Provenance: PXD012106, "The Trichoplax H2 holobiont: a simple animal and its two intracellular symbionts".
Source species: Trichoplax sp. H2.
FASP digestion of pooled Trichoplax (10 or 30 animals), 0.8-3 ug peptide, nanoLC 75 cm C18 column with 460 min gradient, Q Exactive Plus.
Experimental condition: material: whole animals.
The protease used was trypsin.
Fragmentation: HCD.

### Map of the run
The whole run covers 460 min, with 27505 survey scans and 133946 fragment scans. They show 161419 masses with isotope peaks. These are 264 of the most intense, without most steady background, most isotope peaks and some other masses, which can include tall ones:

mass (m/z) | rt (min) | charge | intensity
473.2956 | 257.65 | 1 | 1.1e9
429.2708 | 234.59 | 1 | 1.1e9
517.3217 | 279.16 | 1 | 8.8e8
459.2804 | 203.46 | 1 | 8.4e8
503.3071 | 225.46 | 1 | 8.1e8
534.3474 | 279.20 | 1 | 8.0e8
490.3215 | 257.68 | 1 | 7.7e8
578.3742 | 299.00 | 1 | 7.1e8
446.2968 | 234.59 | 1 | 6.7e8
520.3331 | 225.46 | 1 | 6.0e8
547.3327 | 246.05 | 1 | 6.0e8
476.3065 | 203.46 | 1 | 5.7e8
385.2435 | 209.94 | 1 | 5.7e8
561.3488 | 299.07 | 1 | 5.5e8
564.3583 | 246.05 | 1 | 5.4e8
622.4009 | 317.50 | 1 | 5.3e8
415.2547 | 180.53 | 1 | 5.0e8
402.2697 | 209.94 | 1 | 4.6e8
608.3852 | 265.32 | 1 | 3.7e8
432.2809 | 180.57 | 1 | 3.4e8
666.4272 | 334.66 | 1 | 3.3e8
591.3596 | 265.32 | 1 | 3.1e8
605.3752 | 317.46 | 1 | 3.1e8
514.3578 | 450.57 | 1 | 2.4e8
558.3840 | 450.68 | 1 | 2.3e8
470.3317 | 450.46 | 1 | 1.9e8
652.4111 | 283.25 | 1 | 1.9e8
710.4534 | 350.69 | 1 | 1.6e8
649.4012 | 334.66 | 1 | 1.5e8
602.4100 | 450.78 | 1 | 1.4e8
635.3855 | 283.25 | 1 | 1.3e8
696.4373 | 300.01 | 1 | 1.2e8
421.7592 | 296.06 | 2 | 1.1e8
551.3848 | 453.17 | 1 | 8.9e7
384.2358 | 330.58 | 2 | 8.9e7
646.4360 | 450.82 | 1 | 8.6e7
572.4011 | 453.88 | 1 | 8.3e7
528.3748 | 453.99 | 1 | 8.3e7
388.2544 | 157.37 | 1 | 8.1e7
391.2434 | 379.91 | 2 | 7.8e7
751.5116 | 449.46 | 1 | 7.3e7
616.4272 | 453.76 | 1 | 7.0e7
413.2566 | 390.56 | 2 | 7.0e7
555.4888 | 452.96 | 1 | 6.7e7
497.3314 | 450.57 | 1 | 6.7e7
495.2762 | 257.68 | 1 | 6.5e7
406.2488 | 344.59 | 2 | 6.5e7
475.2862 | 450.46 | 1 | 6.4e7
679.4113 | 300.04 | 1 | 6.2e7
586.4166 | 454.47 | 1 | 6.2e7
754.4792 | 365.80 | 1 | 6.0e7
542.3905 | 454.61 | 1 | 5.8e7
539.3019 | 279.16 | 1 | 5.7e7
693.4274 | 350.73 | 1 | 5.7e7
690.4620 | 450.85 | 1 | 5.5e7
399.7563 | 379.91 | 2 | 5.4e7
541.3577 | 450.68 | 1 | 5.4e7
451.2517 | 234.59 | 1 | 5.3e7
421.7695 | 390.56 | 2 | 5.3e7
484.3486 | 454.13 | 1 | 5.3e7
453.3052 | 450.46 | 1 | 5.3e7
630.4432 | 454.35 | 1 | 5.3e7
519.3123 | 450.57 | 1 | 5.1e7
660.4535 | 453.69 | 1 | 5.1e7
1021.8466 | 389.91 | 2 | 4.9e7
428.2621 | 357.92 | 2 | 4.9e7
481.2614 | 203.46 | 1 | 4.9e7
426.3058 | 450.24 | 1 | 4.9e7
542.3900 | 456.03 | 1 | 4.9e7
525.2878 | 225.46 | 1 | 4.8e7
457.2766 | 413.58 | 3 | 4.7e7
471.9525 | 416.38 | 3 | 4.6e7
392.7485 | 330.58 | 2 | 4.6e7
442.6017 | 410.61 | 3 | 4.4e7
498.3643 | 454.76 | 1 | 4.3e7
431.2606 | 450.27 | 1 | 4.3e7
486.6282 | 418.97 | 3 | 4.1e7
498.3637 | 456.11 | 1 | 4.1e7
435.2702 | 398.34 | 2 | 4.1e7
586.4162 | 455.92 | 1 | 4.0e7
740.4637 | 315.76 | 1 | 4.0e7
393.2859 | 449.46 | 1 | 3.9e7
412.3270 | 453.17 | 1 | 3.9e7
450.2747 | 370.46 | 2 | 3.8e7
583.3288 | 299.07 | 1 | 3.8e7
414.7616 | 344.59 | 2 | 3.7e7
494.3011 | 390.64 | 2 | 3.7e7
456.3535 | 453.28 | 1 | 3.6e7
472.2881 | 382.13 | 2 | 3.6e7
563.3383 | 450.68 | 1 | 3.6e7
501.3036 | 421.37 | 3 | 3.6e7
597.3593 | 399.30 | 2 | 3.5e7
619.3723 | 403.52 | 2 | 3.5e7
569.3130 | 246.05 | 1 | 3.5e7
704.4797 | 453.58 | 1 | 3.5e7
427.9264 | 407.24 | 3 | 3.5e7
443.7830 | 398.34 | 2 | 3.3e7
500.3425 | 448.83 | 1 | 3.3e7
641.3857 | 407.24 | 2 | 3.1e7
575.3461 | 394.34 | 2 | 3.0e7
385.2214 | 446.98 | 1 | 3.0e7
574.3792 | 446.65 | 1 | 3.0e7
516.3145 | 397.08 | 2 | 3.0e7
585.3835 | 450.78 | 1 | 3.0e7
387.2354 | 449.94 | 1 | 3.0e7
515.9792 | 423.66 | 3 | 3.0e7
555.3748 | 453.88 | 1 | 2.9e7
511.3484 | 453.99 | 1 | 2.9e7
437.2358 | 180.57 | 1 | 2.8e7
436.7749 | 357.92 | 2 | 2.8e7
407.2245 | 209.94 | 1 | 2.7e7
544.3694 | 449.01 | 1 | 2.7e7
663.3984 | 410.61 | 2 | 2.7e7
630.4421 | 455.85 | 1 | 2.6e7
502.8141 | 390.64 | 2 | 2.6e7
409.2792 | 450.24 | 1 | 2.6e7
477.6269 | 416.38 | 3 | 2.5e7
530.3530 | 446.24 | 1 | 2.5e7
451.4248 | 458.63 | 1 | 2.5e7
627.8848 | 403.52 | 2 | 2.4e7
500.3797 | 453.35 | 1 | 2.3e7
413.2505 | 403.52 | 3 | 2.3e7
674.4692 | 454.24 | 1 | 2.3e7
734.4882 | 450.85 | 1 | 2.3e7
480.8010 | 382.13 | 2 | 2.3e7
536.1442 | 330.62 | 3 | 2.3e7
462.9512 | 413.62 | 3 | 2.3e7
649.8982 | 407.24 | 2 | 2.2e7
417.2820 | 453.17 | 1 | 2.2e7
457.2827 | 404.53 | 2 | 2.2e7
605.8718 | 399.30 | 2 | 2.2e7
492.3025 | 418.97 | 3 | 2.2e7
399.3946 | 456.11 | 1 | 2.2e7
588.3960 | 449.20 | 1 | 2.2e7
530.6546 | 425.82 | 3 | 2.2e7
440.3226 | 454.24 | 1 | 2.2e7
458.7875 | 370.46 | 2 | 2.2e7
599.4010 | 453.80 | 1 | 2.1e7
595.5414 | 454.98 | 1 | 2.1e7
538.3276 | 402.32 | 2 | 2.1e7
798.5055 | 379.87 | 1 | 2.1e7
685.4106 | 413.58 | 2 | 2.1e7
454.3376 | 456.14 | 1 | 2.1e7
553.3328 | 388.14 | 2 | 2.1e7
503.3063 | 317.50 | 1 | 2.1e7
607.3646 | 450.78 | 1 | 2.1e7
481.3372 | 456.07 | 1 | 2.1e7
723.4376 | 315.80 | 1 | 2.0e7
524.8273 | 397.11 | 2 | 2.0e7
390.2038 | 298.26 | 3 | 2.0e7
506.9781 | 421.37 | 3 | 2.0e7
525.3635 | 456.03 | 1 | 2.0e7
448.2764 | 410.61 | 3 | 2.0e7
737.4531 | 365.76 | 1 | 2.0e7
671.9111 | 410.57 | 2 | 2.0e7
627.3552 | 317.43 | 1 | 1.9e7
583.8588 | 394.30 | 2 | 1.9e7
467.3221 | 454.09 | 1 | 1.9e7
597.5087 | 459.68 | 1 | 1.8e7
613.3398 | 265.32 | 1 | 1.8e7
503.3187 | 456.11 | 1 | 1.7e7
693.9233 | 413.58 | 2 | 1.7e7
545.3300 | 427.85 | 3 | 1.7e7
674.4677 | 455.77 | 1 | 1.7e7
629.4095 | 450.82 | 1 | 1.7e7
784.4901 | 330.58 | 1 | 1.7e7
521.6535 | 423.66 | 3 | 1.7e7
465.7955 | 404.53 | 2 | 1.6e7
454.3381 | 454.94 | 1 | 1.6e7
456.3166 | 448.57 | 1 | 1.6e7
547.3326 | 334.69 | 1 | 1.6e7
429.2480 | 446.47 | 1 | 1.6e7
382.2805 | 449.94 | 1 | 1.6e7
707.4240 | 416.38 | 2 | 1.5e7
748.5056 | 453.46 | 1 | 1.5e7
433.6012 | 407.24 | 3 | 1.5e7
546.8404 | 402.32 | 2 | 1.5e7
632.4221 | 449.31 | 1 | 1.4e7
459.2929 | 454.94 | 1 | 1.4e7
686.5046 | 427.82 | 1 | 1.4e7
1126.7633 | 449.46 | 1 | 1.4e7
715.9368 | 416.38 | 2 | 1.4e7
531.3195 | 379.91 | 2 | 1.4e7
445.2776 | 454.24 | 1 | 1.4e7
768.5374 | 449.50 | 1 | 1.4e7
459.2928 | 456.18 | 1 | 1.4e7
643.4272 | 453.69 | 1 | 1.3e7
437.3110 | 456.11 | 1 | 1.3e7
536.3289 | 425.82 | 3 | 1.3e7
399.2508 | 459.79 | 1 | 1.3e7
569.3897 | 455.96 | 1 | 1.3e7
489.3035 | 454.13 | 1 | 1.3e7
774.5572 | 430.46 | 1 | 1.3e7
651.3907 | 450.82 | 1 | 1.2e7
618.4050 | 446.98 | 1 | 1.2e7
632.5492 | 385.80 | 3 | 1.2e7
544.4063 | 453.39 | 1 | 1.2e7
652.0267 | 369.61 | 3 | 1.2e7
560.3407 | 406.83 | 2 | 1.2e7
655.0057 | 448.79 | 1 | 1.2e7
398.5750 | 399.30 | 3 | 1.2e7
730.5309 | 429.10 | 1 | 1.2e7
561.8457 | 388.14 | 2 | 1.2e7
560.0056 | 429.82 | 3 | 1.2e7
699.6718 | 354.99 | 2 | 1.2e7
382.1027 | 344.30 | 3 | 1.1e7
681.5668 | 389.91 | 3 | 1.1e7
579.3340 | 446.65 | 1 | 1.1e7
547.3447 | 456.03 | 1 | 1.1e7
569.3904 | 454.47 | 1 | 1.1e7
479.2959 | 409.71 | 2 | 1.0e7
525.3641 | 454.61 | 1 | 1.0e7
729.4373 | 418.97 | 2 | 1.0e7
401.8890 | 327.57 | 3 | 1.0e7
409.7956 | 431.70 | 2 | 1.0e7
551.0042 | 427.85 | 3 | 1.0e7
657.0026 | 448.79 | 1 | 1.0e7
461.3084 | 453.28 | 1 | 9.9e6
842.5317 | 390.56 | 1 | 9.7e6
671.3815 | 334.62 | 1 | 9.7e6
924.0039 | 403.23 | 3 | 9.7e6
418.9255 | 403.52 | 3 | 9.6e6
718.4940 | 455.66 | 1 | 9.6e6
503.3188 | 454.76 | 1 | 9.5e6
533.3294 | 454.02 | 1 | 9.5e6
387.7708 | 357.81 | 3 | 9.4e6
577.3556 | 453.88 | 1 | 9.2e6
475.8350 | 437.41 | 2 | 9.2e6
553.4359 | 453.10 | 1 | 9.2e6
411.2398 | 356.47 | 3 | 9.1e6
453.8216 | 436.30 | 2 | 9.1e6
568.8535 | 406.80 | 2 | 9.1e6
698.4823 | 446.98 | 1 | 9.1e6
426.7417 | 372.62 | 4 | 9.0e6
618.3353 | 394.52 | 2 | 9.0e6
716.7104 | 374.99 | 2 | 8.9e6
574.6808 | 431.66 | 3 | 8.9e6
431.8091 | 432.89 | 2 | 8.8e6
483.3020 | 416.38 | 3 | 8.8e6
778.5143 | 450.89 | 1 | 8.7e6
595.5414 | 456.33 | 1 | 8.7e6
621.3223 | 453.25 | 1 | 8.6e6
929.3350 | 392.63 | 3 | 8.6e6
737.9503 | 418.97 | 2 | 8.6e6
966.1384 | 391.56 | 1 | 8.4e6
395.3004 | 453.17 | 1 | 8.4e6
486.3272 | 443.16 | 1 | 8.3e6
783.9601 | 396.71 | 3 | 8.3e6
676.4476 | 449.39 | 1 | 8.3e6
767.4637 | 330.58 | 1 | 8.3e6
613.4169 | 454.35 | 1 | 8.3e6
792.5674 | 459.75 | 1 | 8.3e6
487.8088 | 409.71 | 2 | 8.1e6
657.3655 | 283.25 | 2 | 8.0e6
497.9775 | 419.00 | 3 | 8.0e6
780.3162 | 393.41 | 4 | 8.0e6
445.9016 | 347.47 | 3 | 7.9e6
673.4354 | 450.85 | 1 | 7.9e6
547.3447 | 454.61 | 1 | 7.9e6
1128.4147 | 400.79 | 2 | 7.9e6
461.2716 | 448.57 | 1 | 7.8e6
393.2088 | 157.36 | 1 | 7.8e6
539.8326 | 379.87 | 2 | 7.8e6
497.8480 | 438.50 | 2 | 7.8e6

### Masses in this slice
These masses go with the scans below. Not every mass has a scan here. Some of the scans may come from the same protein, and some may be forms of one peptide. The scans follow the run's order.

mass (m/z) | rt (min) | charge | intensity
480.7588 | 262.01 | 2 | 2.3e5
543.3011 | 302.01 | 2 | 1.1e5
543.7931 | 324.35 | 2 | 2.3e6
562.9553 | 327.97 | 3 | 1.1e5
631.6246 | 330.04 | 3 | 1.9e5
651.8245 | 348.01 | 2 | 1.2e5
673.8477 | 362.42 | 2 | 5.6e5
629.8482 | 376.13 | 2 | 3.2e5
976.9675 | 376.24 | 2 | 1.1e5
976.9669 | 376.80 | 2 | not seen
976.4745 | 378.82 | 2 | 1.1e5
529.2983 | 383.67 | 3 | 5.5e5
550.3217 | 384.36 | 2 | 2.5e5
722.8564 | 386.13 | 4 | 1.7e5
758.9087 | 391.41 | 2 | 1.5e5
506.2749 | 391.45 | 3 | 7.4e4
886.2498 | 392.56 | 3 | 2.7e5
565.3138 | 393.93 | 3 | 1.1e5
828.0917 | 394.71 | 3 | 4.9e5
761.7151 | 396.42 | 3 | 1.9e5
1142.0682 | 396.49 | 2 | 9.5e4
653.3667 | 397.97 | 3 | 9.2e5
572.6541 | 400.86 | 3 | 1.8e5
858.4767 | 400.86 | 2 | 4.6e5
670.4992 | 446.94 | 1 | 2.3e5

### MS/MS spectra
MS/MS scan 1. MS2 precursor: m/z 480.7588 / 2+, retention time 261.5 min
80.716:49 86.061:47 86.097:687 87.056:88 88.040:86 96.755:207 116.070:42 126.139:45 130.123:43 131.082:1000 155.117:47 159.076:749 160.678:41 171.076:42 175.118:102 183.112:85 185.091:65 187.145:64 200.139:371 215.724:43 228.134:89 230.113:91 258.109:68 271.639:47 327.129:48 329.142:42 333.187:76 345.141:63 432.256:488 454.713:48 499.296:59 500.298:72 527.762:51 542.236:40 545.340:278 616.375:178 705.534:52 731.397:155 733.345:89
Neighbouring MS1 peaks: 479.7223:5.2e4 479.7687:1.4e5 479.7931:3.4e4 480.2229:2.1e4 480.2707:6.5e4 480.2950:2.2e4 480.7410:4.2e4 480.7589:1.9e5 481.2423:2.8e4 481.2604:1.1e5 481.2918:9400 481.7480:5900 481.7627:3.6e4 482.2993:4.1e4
Fragment ions: 86.097 = immonium L/I; 88.040 = immonium D; 131.082 = a2; 159.076 = b2; 175.118 = y1; 230.113 = b3; 258.109 = AAD internal; 327.129 = b4-H2O; 329.142 = AADA internal; 333.187 = y3; 345.141 = b4; 432.256 = y4; 545.340 = y5; 616.375 = y6; 731.397 = y7
Leading candidate: SAADAIVSAR (99%)

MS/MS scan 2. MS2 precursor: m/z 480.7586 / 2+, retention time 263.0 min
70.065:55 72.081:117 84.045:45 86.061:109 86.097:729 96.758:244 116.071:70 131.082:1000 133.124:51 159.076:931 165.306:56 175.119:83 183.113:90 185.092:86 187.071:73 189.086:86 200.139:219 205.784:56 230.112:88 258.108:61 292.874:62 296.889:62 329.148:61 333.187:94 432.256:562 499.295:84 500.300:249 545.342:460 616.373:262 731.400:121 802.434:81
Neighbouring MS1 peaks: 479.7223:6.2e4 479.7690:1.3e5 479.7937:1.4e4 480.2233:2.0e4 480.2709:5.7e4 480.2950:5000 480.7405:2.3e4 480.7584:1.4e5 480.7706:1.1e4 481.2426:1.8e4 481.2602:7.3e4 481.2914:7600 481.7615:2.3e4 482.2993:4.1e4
Same precursor as scan 1, but 2 min later. Recurring here: that scan's b2, b3, y1, y3, y4, y5, y6 and y7.
Fragment ions: 72.081 = immonium V; 86.097 = immonium L/I; 131.082 = a2; 159.076 = b2; 175.119 = y1; 187.071 = AD internal; 230.112 = b3; 258.108 = AAD internal; 333.187 = y3; 432.256 = y4; 545.342 = y5; 616.373 = y6; 731.400 = y7; 802.434 = y8
Leading candidate: SAADAIVSAR (99%)

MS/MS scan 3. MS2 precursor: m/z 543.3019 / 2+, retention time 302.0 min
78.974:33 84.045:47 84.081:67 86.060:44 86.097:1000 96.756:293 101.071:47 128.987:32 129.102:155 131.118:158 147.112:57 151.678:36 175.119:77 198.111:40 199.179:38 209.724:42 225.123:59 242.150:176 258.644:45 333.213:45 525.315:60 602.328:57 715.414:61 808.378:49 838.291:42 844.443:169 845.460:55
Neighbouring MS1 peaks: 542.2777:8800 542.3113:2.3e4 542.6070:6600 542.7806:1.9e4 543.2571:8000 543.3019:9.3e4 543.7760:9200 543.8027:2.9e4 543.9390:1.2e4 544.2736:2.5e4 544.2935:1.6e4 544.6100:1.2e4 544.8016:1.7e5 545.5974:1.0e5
Fragment ions: 84.045 = immonium E-H2O; 86.097 = immonium L/I; 101.071 = immonium Q; 175.119 = y1; 225.123 = b2-NH3; 242.150 = b2; 602.328 = y5; 715.414 = y6; 844.443 = y7
Leading candidate: LQELNAIER (98%)

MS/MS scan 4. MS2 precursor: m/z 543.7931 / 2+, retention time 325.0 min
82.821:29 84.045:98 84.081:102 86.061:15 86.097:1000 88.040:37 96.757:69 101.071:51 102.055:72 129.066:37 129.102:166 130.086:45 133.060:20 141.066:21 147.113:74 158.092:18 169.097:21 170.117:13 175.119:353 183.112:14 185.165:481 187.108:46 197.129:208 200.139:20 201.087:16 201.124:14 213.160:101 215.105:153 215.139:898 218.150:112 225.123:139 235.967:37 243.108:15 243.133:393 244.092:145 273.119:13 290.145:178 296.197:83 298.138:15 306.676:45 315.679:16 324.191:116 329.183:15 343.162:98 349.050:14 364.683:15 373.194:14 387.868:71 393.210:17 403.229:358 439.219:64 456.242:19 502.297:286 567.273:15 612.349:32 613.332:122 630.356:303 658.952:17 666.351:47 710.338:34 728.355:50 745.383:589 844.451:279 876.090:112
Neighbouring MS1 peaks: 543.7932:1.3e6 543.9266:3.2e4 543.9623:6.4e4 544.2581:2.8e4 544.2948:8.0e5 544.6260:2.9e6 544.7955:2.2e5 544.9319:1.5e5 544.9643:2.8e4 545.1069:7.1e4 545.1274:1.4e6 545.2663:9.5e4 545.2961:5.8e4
Fragment ions: 84.045 = immonium E-H2O; 86.097 = immonium L/I; 88.040 = immonium D; 101.071 = immonium Q; 102.055 = a1; 158.092 = y1-NH3; 175.119 = y1; 185.165 = LV-CO internal; 213.160 = LV internal; 215.139 = a2; 225.123 = b2-H2O; 243.133 = b2; 244.092 = DQ internal; 273.119 = y2-NH3; 290.145 = y2; 306.676 = y5-H2O^2; 315.679 = y5^2; 324.191 = b3-H2O; 343.162 = VDQ internal; 364.683 = y6-NH3^2; 373.194 = y6^2; 403.229 = y3; 439.219 = b4-H2O; 456.242 = LVDQ internal; 502.297 = y4; 567.273 = b5-H2O; 612.349 = y5-H2O; 613.332 = y5-NH3; 630.356 = y5; 728.355 = y6-NH3; 745.383 = y6; 844.451 = y7
Leading candidate: ELVDQVLDR (99%)

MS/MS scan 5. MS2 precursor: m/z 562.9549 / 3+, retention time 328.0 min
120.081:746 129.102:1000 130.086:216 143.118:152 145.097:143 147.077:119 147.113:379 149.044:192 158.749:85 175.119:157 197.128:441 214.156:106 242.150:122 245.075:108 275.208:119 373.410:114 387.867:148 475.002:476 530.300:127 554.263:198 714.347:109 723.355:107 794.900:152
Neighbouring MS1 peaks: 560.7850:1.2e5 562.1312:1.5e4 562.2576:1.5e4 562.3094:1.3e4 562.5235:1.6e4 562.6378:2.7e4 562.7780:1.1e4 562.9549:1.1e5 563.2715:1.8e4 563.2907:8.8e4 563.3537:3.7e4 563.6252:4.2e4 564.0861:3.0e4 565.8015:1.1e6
Fragment ions: no assignments
Leading candidate: unassigned

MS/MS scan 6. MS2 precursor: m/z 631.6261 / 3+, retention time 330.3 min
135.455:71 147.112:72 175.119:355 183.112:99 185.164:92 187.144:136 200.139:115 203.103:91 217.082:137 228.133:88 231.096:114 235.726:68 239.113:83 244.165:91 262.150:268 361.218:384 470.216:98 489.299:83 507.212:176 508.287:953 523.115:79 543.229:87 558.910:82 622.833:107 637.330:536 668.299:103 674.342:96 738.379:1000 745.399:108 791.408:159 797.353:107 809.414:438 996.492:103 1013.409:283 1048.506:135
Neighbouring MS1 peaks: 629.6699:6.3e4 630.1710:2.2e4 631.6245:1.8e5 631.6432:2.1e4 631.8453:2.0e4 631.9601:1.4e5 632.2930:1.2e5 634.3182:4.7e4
Fragment ions: 175.119 = y1; 183.112 = b2-H2O; 203.103 = ET-CO internal; 217.082 = SE internal; 231.096 = ET internal; 239.113 = TH internal; 262.150 = y2; 361.218 = y3; 507.212 = b9^2; 508.287 = y4; 637.330 = y5; 668.299 = b6; 738.379 = y6; 791.408 = y7-H2O; 809.414 = y7; 1013.409 = b9
Leading candidate: VTHENSETDAATEFVSR (99%)

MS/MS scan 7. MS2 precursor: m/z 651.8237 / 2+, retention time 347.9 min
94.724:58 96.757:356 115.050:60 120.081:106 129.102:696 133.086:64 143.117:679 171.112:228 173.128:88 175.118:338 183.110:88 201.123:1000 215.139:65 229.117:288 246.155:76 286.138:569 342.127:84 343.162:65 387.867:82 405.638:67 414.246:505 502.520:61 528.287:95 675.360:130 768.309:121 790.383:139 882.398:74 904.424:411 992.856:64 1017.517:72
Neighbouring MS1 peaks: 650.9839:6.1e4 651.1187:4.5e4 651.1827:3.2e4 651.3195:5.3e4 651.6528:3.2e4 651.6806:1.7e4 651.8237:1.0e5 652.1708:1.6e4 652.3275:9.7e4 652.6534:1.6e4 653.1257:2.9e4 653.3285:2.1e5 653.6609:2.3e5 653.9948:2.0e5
Fragment ions: 120.081 = immonium F; 143.117 = a2; 171.112 = b2; 175.118 = y1; 201.123 = ID-CO internal; 229.117 = ID internal; 246.155 = y2; 286.138 = b3; 343.162 = DLN internal; 414.246 = y4; 528.287 = y5; 675.360 = y6; 790.383 = y7; 904.424 = y8; 1017.517 = y9
Leading candidate: GIDLNDFNPAAR (99%)

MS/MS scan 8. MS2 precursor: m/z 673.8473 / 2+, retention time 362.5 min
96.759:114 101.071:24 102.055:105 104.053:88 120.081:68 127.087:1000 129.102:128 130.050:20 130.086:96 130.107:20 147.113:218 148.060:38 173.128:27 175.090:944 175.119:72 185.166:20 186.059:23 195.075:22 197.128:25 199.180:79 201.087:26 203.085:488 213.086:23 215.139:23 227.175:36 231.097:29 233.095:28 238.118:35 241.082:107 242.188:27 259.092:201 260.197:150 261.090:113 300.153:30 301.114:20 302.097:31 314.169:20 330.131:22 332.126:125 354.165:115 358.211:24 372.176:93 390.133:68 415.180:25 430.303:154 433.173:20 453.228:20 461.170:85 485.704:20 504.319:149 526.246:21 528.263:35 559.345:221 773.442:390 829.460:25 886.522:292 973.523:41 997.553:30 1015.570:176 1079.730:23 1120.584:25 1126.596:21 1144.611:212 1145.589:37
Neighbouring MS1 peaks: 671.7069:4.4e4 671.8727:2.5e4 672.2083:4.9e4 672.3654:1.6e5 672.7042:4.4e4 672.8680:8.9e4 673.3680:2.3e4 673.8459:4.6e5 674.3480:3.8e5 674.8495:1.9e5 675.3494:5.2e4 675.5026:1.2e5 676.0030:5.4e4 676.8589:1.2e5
Fragment ions: no assignments
Leading candidate: no confident match

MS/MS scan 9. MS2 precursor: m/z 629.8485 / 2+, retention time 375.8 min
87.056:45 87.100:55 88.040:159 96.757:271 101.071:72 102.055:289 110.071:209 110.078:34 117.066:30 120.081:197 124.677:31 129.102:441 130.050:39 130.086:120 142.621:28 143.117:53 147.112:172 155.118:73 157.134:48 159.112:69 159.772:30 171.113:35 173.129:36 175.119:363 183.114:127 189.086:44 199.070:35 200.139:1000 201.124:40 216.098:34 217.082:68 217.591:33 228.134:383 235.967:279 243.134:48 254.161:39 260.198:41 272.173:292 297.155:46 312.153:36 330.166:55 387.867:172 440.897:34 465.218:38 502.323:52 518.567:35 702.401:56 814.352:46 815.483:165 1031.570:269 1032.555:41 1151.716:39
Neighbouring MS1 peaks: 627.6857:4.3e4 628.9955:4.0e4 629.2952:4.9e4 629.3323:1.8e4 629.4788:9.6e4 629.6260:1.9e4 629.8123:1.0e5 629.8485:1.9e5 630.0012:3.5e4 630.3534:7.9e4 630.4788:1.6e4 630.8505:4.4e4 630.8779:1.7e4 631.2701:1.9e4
Fragment ions: 87.056 = a1; 102.055 = immonium E; 129.102 = y1-H2O; 130.086 = y1-NH3; 147.112 = y1; 200.139 = a2; 228.134 = b2; 260.198 = y2; 297.155 = b3-H2O; 312.153 = LSE-H2O internal; 330.166 = LSE internal; 502.323 = y4; 702.401 = y6; 815.483 = y7; 1031.570 = y9
Leading candidate: NLSELAELELK (99%)

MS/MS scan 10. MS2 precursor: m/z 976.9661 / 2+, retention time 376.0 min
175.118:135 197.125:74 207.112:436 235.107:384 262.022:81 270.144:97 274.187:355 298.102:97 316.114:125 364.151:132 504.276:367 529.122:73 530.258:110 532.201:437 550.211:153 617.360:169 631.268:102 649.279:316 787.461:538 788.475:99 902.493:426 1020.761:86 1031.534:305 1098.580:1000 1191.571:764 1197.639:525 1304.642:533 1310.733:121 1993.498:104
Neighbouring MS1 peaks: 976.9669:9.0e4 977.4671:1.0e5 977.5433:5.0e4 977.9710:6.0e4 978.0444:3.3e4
Fragment ions: 175.118 = y1; 207.112 = a2; 235.107 = b2; 274.187 = y2; 298.102 = EAD-H2O internal; 316.114 = EAD internal; 364.151 = b3; 504.276 = y4; 532.201 = b5-H2O; 550.211 = b5; 617.360 = y5; 631.268 = b6-H2O; 649.279 = b6; 787.461 = y7; 902.493 = y8; 1031.534 = y9; 1191.571 = y10; 1304.642 = y11
Leading candidate: SFEADVLC[+57.0215]EN[+0.9840]GIITEVR (99%)

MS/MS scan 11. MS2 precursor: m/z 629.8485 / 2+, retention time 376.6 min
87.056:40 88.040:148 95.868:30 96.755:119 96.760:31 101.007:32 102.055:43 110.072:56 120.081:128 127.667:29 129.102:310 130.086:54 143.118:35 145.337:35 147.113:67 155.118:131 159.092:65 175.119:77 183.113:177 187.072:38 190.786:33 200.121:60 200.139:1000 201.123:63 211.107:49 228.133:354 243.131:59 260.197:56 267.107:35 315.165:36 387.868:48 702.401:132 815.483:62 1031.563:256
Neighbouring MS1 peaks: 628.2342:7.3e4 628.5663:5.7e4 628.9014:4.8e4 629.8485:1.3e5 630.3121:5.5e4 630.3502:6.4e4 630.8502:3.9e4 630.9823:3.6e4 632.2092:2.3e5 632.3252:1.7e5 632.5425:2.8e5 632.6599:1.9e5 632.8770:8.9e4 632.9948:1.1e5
The same precursor as scan 9. Shared peaks include scan 9's b2, y1, y2, y6, y7 and y9.
Fragment ions: 87.056 = a1; 102.055 = immonium E; 129.102 = y1-H2O; 130.086 = y1-NH3; 147.113 = y1; 183.113 = LS-H2O internal; 200.139 = a2; 201.123 = LS internal; 211.107 = b2-NH3; 228.133 = b2; 243.131 = EL internal; 260.197 = y2; 315.165 = b3; 702.401 = y6; 815.483 = y7; 1031.563 = y9
Leading candidate: NLSELAELELK (99%)

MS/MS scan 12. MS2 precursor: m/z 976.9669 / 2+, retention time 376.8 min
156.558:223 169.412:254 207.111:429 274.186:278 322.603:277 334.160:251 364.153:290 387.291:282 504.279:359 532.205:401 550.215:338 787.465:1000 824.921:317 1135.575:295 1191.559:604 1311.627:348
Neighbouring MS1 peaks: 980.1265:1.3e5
Same precursor as scan 10. Recurring here: that scan's b3, b5, y2, y4, y7 and y10.
Fragment ions: 207.111 = a2; 274.186 = y2; 364.153 = b3; 504.279 = y4; 532.205 = b5-H2O; 550.215 = b5; 787.465 = y7; 1191.559 = y10
Leading candidate: SFEADVLC[+57.0215]EN[+0.9840]GIITEVR (70%) / anything else (30%)

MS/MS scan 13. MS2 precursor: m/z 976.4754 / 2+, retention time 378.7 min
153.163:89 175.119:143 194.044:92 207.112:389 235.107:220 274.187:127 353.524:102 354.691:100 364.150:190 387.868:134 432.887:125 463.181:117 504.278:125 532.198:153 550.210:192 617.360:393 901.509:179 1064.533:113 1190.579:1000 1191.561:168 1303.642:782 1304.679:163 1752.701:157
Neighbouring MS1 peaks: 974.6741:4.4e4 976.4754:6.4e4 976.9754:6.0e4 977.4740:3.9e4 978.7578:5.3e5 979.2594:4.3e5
Against scan 10, the neutral mass is about 0.98 Da lighter. The peaks in common include scan 10's b2, b3, b5, y1, y2, y4 and y5. Moved by the same mass: scan 10's y8 to 901.509, y10 to 1190.579.
Fragment ions: 175.119 = y1; 207.112 = a2; 235.107 = b2; 274.187 = y2; 364.150 = b3; 463.181 = FEAD internal; 504.278 = y4; 532.198 = b5-H2O; 550.210 = b5; 617.360 = y5; 901.509 = y8; 1190.579 = y10
Leading candidate: SFEADVLC[+57.0215]ENGIITEVR (99%)

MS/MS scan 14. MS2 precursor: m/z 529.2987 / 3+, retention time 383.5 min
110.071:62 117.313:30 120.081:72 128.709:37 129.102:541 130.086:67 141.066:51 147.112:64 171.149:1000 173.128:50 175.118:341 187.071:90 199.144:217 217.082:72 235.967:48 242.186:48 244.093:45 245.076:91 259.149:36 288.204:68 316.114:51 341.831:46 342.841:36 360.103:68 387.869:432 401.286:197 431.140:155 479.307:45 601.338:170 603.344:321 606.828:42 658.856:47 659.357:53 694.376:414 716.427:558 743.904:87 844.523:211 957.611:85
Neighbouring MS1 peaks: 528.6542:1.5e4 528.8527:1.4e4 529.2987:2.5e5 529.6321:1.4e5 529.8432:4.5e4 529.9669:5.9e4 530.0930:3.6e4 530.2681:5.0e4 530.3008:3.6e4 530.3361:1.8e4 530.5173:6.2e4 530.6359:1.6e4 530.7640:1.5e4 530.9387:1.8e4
Fragment ions: 171.149 = a2; 175.118 = y1; 187.071 = AD internal; 199.144 = b2; 217.082 = DE-CO internal; 242.186 = a3; 245.076 = DE internal; 288.204 = y2; 316.114 = ADE internal; 360.103 = DED internal; 401.286 = y3; 431.140 = ADED internal; 479.307 = y8^2; 601.338 = y10^2; 603.344 = y5; 658.856 = y11^2; 659.357 = y11^2 iso1; 694.376 = y12^2; 716.427 = y6; 743.904 = y13^2; 844.523 = y7; 957.611 = y8
Leading candidate: VVADEDLKLSDILR (99%)

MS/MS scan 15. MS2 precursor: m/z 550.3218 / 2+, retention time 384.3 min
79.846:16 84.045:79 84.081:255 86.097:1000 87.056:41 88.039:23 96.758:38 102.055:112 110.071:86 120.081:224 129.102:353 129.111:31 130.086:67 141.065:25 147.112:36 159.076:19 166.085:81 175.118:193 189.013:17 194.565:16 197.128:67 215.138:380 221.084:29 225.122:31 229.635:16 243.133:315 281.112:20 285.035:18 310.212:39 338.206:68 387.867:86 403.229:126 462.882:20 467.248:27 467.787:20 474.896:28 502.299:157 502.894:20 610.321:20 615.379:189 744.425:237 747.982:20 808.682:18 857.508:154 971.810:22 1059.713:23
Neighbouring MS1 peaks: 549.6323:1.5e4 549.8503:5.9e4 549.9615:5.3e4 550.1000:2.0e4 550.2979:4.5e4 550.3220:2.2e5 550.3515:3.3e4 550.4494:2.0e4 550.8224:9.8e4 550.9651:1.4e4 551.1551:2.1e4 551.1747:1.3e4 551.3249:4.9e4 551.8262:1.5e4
Fragment ions: 84.045 = immonium E-H2O; 86.097 = immonium L/I; 88.039 = immonium D; 102.055 = a1; 175.118 = y1; 215.138 = a2; 225.122 = b2-H2O; 243.133 = b2; 338.206 = b3-H2O; 403.229 = y3; 467.248 = b4-H2O; 502.299 = y4; 615.379 = y5; 744.425 = y6; 857.508 = y7
Leading candidate: ELIELVLDR (99%)

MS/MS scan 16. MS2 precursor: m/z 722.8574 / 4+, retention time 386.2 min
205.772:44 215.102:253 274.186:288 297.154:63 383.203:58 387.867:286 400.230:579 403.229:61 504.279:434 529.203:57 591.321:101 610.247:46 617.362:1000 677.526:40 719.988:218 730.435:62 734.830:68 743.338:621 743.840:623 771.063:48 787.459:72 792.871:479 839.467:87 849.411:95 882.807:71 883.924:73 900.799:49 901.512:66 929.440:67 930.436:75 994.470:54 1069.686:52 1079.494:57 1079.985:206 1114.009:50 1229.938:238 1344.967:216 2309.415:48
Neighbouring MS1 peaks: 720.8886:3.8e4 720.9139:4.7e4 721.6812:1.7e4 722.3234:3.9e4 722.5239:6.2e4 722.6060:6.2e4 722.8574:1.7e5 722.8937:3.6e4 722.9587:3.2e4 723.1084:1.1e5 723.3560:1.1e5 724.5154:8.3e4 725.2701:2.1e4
Fragment ions: 215.102 = DV internal; 274.186 = y2; 297.154 = b4-H2O; 403.229 = y3; 504.279 = y4; 617.362 = y5; 719.988 = b20^3; 730.435 = y6; 734.830 = b14-NH3^2; 743.338 = b14^2; 743.840 = b14^2 iso1; 787.459 = y7; 792.871 = b15^2; 849.411 = b16^2; 901.512 = y8; 929.440 = b17^2; 1079.494 = b20^2
Leading candidate: GGTVVNHDRSFEADVLC[+57.0215]ENGIITEVR selected as M+1 (90%)

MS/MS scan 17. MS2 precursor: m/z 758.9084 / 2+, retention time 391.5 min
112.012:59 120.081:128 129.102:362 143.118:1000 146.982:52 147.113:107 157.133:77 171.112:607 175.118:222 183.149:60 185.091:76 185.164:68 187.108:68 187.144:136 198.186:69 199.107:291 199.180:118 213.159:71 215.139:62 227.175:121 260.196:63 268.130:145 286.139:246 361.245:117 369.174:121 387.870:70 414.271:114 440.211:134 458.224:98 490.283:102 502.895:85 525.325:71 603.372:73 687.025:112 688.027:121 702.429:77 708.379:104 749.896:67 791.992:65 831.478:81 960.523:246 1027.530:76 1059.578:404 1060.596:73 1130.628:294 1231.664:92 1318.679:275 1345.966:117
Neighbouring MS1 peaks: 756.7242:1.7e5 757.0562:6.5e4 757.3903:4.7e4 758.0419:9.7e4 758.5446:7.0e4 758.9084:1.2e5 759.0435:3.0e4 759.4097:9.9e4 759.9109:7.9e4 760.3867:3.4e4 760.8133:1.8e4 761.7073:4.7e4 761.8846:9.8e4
Fragment ions: 129.102 = y1-H2O; 147.113 = y1; 171.112 = a2; 185.091 = PS internal; 185.164 = VI-CO internal; 187.144 = TL-CO internal; 199.107 = b2; 213.159 = VI internal; 215.139 = TL internal; 260.196 = y2; 268.130 = b3-H2O; 286.139 = b3; 361.245 = y3; 369.174 = b4-H2O; 440.211 = b5-H2O; 458.224 = b5; 490.283 = y4; 603.372 = y5; 702.429 = y6; 708.379 = y13^2; 749.896 = prec-H2O^2; 831.478 = y7; 960.523 = y8; 1027.530 = b10; 1059.578 = y9; 1130.628 = y10; 1231.664 = y11
Leading candidate: TPSTAVEEVIETLK (99%)

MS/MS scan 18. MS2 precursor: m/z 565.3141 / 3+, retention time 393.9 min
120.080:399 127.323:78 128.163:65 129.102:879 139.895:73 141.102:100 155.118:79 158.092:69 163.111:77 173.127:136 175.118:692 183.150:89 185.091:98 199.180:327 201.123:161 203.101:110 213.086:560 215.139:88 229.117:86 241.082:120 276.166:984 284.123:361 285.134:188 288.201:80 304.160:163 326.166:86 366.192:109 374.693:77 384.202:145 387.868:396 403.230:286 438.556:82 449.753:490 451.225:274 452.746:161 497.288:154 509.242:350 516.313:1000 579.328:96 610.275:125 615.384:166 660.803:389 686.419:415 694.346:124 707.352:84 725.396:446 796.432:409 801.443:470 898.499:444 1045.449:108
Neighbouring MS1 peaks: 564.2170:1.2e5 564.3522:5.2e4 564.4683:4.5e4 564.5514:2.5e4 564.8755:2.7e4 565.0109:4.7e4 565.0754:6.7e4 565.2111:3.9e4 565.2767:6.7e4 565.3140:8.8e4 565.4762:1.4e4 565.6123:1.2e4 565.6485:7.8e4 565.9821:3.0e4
Fragment ions: 120.080 = immonium F; 158.092 = y1-NH3; 175.118 = y1; 185.091 = PD-CO internal; 201.123 = LD-CO internal; 213.086 = PD internal; 229.117 = LD internal; 284.123 = DAP internal; 285.134 = b2; 304.160 = y2; 366.192 = b3-H2O; 384.202 = b3; 403.230 = y3; 449.753 = y8^2; 497.288 = b4; 516.313 = y4; 615.384 = y5; 686.419 = y6; 725.396 = b6; 796.432 = b7; 801.443 = y7; 898.499 = y8
Leading candidate: HFVLLDAPDAVLVER (99%)

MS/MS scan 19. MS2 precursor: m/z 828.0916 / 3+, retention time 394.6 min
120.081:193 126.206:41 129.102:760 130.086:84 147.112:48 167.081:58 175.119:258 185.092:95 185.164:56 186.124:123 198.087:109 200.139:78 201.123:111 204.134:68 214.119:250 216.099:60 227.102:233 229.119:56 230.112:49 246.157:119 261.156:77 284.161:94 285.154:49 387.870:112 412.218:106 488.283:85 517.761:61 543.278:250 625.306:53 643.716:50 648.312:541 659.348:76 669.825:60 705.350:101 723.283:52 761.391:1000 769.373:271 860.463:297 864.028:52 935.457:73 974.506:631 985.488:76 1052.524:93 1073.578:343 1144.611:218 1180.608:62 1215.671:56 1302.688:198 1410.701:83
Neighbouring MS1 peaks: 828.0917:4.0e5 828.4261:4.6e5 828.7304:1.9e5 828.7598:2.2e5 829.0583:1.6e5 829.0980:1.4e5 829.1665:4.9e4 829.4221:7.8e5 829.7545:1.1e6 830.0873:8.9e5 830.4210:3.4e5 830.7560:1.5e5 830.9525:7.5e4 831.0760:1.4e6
Fragment ions: 167.081 = PS-H2O internal; 175.119 = y1; 185.092 = PS internal; 186.124 = VN-CO internal; 198.087 = QS-H2O internal; 200.139 = b2; 201.123 = LD-CO internal; 214.119 = VN internal; 216.099 = QS internal; 227.102 = PE internal; 229.119 = LD internal; 230.112 = SAA internal; 246.157 = y2; 284.161 = PSV internal; 285.154 = AVN internal; 412.218 = PSVQ internal; 488.283 = y4; 517.761 = b10-H2O^2; 543.278 = b5; 625.306 = b12-H2O^2; 648.312 = y5; 669.825 = b13^2; 705.350 = b14^2; 761.391 = y6; 769.373 = b7; 860.463 = y7; 935.457 = b9-H2O; 974.506 = y8; 1052.524 = b10; 1073.578 = y9; 1144.611 = y10; 1302.688 = y12
Leading candidate: AKLDDPEPSVQSAAVNVIC[+57.0215]ELAR (99%)

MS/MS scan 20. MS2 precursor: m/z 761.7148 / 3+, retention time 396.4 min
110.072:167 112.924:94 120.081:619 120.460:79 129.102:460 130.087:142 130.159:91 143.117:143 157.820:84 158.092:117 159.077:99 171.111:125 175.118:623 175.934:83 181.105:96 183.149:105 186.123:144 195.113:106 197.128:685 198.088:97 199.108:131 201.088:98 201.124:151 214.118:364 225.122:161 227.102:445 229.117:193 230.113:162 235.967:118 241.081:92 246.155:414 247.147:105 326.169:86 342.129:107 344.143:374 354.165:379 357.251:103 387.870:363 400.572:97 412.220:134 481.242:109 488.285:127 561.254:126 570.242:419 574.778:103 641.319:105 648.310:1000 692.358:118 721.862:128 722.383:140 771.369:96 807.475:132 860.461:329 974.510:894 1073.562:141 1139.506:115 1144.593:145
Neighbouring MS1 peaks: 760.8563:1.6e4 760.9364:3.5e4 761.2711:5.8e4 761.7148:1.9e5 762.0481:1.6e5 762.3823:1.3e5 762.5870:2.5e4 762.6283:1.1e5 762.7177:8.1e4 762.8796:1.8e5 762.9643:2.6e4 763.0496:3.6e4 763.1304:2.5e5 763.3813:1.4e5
Compared with scan 19, the neutral mass is about 199.13 Da lighter. Shared peaks include that scan's y1, y2, y4, y5, y7, y8, y9 and y10. Shifted by that mass: that scan's b5 to 344.143 (b3 here), b7 to 570.242 (b5 here).
Fragment ions: 143.117 = AV-CO internal; 158.092 = y1-NH3; 159.077 = SA internal; 171.111 = AV internal; 175.118 = y1; 186.123 = VN-CO internal; 199.108 = PE-CO internal; 201.124 = a2; 214.118 = VN internal; 227.102 = PE internal; 229.117 = b2; 230.113 = SAA internal; 246.155 = y2; 342.129 = DPE internal; 344.143 = b3; 412.220 = PSVQ internal; 488.285 = y4; 570.242 = b5; 648.310 = y5; 860.461 = y7; 974.510 = y8; 1073.562 = y9; 1139.506 = b11; 1144.593 = y10
Leading candidate: LDDPEPSVQSAAVNVIC[+57.0215]ELAR (99%)

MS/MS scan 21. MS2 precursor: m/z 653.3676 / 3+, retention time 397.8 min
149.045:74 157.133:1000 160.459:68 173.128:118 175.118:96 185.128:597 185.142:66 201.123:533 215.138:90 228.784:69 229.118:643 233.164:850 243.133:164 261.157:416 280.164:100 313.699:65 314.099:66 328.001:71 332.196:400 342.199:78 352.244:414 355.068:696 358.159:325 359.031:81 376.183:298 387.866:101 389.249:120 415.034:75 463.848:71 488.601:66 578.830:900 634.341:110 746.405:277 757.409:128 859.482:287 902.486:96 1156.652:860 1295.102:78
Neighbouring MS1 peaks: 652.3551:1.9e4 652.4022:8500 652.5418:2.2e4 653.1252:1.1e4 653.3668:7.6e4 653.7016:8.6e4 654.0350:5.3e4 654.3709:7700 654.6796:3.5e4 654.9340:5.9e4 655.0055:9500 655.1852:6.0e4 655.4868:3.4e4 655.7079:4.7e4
Fragment ions: 157.133 = a2; 173.128 = TV-CO internal; 185.128 = b2; 201.123 = TV internal; 215.138 = LE-CO internal; 229.118 = ID internal; 243.133 = LE internal; 261.157 = y3; 332.196 = b3; 342.199 = IDL internal; 358.159 = DLE internal; 376.183 = FID internal; 389.249 = y4; 578.830 = y11^2; 634.341 = y12-H2O^2; 746.405 = y7; 757.409 = y14^2; 859.482 = y8; 1156.652 = y11
Leading candidate: ALFIDLEPTVIDEIKGGK (90%)

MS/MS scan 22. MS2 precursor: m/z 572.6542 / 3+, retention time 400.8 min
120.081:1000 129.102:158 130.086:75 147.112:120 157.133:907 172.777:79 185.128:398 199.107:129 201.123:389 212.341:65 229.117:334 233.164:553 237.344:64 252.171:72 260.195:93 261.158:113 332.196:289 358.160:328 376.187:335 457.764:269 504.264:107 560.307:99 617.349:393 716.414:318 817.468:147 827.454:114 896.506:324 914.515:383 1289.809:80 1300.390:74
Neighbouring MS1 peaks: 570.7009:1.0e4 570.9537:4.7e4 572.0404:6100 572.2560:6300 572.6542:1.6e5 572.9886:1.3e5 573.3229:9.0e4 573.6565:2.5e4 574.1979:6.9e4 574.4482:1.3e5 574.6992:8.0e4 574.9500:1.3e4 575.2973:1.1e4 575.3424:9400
Compared with scan 21, this peptide measures about 242.14 Da lighter. Recurring here: scan 21's b2 and b3. Moved by the same mass, divided by the ion's charge: scan 21's y4 to 147.112 (y1 here), y7 to 504.264 (y4 here), y8 to 617.349 (y5 here), y11 to 914.515 (y8 here), y11^2 to 457.764 (y8^2 here).
Fragment ions: 120.081 = immonium F; 129.102 = y1-H2O; 130.086 = y1-NH3; 147.112 = y1; 157.133 = a2; 185.128 = b2; 199.107 = PT internal; 201.123 = TV internal; 229.117 = ID internal; 233.164 = LF-CO internal; 260.195 = y2; 261.158 = LF internal; 332.196 = b3; 358.160 = DLE internal; 376.187 = FID internal; 457.764 = y8^2; 504.264 = y4; 560.307 = b5; 617.349 = y5; 716.414 = y6; 817.468 = y7; 896.506 = y8-H2O; 914.515 = y8
Leading candidate: ALFIDLEPTVIDEIK (99%)

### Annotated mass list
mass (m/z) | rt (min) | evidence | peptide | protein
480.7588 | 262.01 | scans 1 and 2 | SAADAIVSAR | dihydropyrimidinase (B3RL36)
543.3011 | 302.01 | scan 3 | LQELNAIER | Uncharacterized protein (B3RX31)
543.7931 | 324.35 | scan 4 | ELVDQVLDR | Tubulin alpha chain (B3RTC1)
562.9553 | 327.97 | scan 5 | no label | -
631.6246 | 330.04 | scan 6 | VTHENSETDAATEFVSR | ADP-ribosylation/Crystallin J1 (B3SA73)
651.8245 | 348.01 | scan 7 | GIDLNDFNPAAR | ADP-ribosylation/Crystallin J1 (B3SA73)
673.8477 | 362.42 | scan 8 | no label | -
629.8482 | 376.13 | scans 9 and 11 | NLSELAELELK | PX domain-containing protein (B3S0M6)
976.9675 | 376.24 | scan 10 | SFEADVLC[+57.0215]EN[+0.9840]GIITEVR | dihydropyrimidinase (B3RL36)
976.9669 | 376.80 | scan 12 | SFEADVLC[+57.0215]EN[+0.9840]GIITEVR (uncertain) | dihydropyrimidinase (B3RL36), if the peptide is right
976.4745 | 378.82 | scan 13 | SFEADVLC[+57.0215]ENGIITEVR | dihydropyrimidinase (B3RL36)
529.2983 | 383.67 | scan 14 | VVADEDLKLSDILR | PX domain-containing protein (B3S0M6)
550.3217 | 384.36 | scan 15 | ELIELVLDR | a variant or close relative of Tubulin alpha chain (B3RTC1)
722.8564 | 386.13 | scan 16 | GGTVVNHDRSFEADVLC[+57.0215]ENGIITEVR selected as M+1 | dihydropyrimidinase (B3RL36)
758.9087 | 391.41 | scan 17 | TPSTAVEEVIETLK | ADP-ribosylation/Crystallin J1 (B3SA73)
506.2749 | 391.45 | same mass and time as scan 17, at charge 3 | TPSTAVEEVIETLK | ADP-ribosylation/Crystallin J1 (B3SA73)
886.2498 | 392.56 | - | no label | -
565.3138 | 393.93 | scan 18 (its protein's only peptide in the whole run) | HFVLLDAPDAVLVER | Adenylate kinase (B3RNF9) (rests on one peptide)
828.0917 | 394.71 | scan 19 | AKLDDPEPSVQSAAVNVIC[+57.0215]ELAR | AP-3 complex subunit delta (B3S667)
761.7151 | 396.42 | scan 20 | LDDPEPSVQSAAVNVIC[+57.0215]ELAR | AP-3 complex subunit delta (B3S667)
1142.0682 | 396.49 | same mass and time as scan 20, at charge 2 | LDDPEPSVQSAAVNVIC[+57.0215]ELAR | AP-3 complex subunit delta (B3S667)
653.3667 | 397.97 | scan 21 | ALFIDLEPTVIDEIKGGK | a variant or close relative of Tubulin alpha chain (B3RTC1)
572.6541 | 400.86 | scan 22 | ALFIDLEPTVIDEIK | a variant or close relative of Tubulin alpha chain (B3RTC1)
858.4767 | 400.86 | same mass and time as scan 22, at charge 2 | ALFIDLEPTVIDEIK | a variant or close relative of Tubulin alpha chain (B3RTC1)
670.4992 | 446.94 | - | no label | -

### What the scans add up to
- Scans 1, 2, 10, 13 and 16: 3 peptides of dihydropyrimidinase (TRIADDRAFT_63495, B3RL36, Trichoplax adhaerens). These scans cover residues 75-100 and 312-321 of its 560 residues. Scan 12 may belong here too.
- Scans 4, 15, 21 and 22: 4 peptides of Tubulin alpha chain (TRIADDRAFT_54910, B3RTC1, Trichoplax adhaerens) or of its close relatives.
- Scans 6, 7 and 17: 3 peptides of ADP-ribosylation/Crystallin J1 (TRIADDRAFT_61158, B3SA73, Trichoplax adhaerens). These scans cover residues 26-37, 61-77 and 88-101 of its 223 residues.
- Scans 9, 11 and 14: 2 peptides of PX domain-containing protein (TRIADDRAFT_57104, B3S0M6, Trichoplax adhaerens). These scans cover residues 250-263 and 342-352 of its 372 residues.
- Scans 19 and 20: 2 peptides of AP-3 complex subunit delta (TRIADDRAFT_29995, B3S667, Trichoplax adhaerens). These scans cover residues 179-201 of its 712 residues.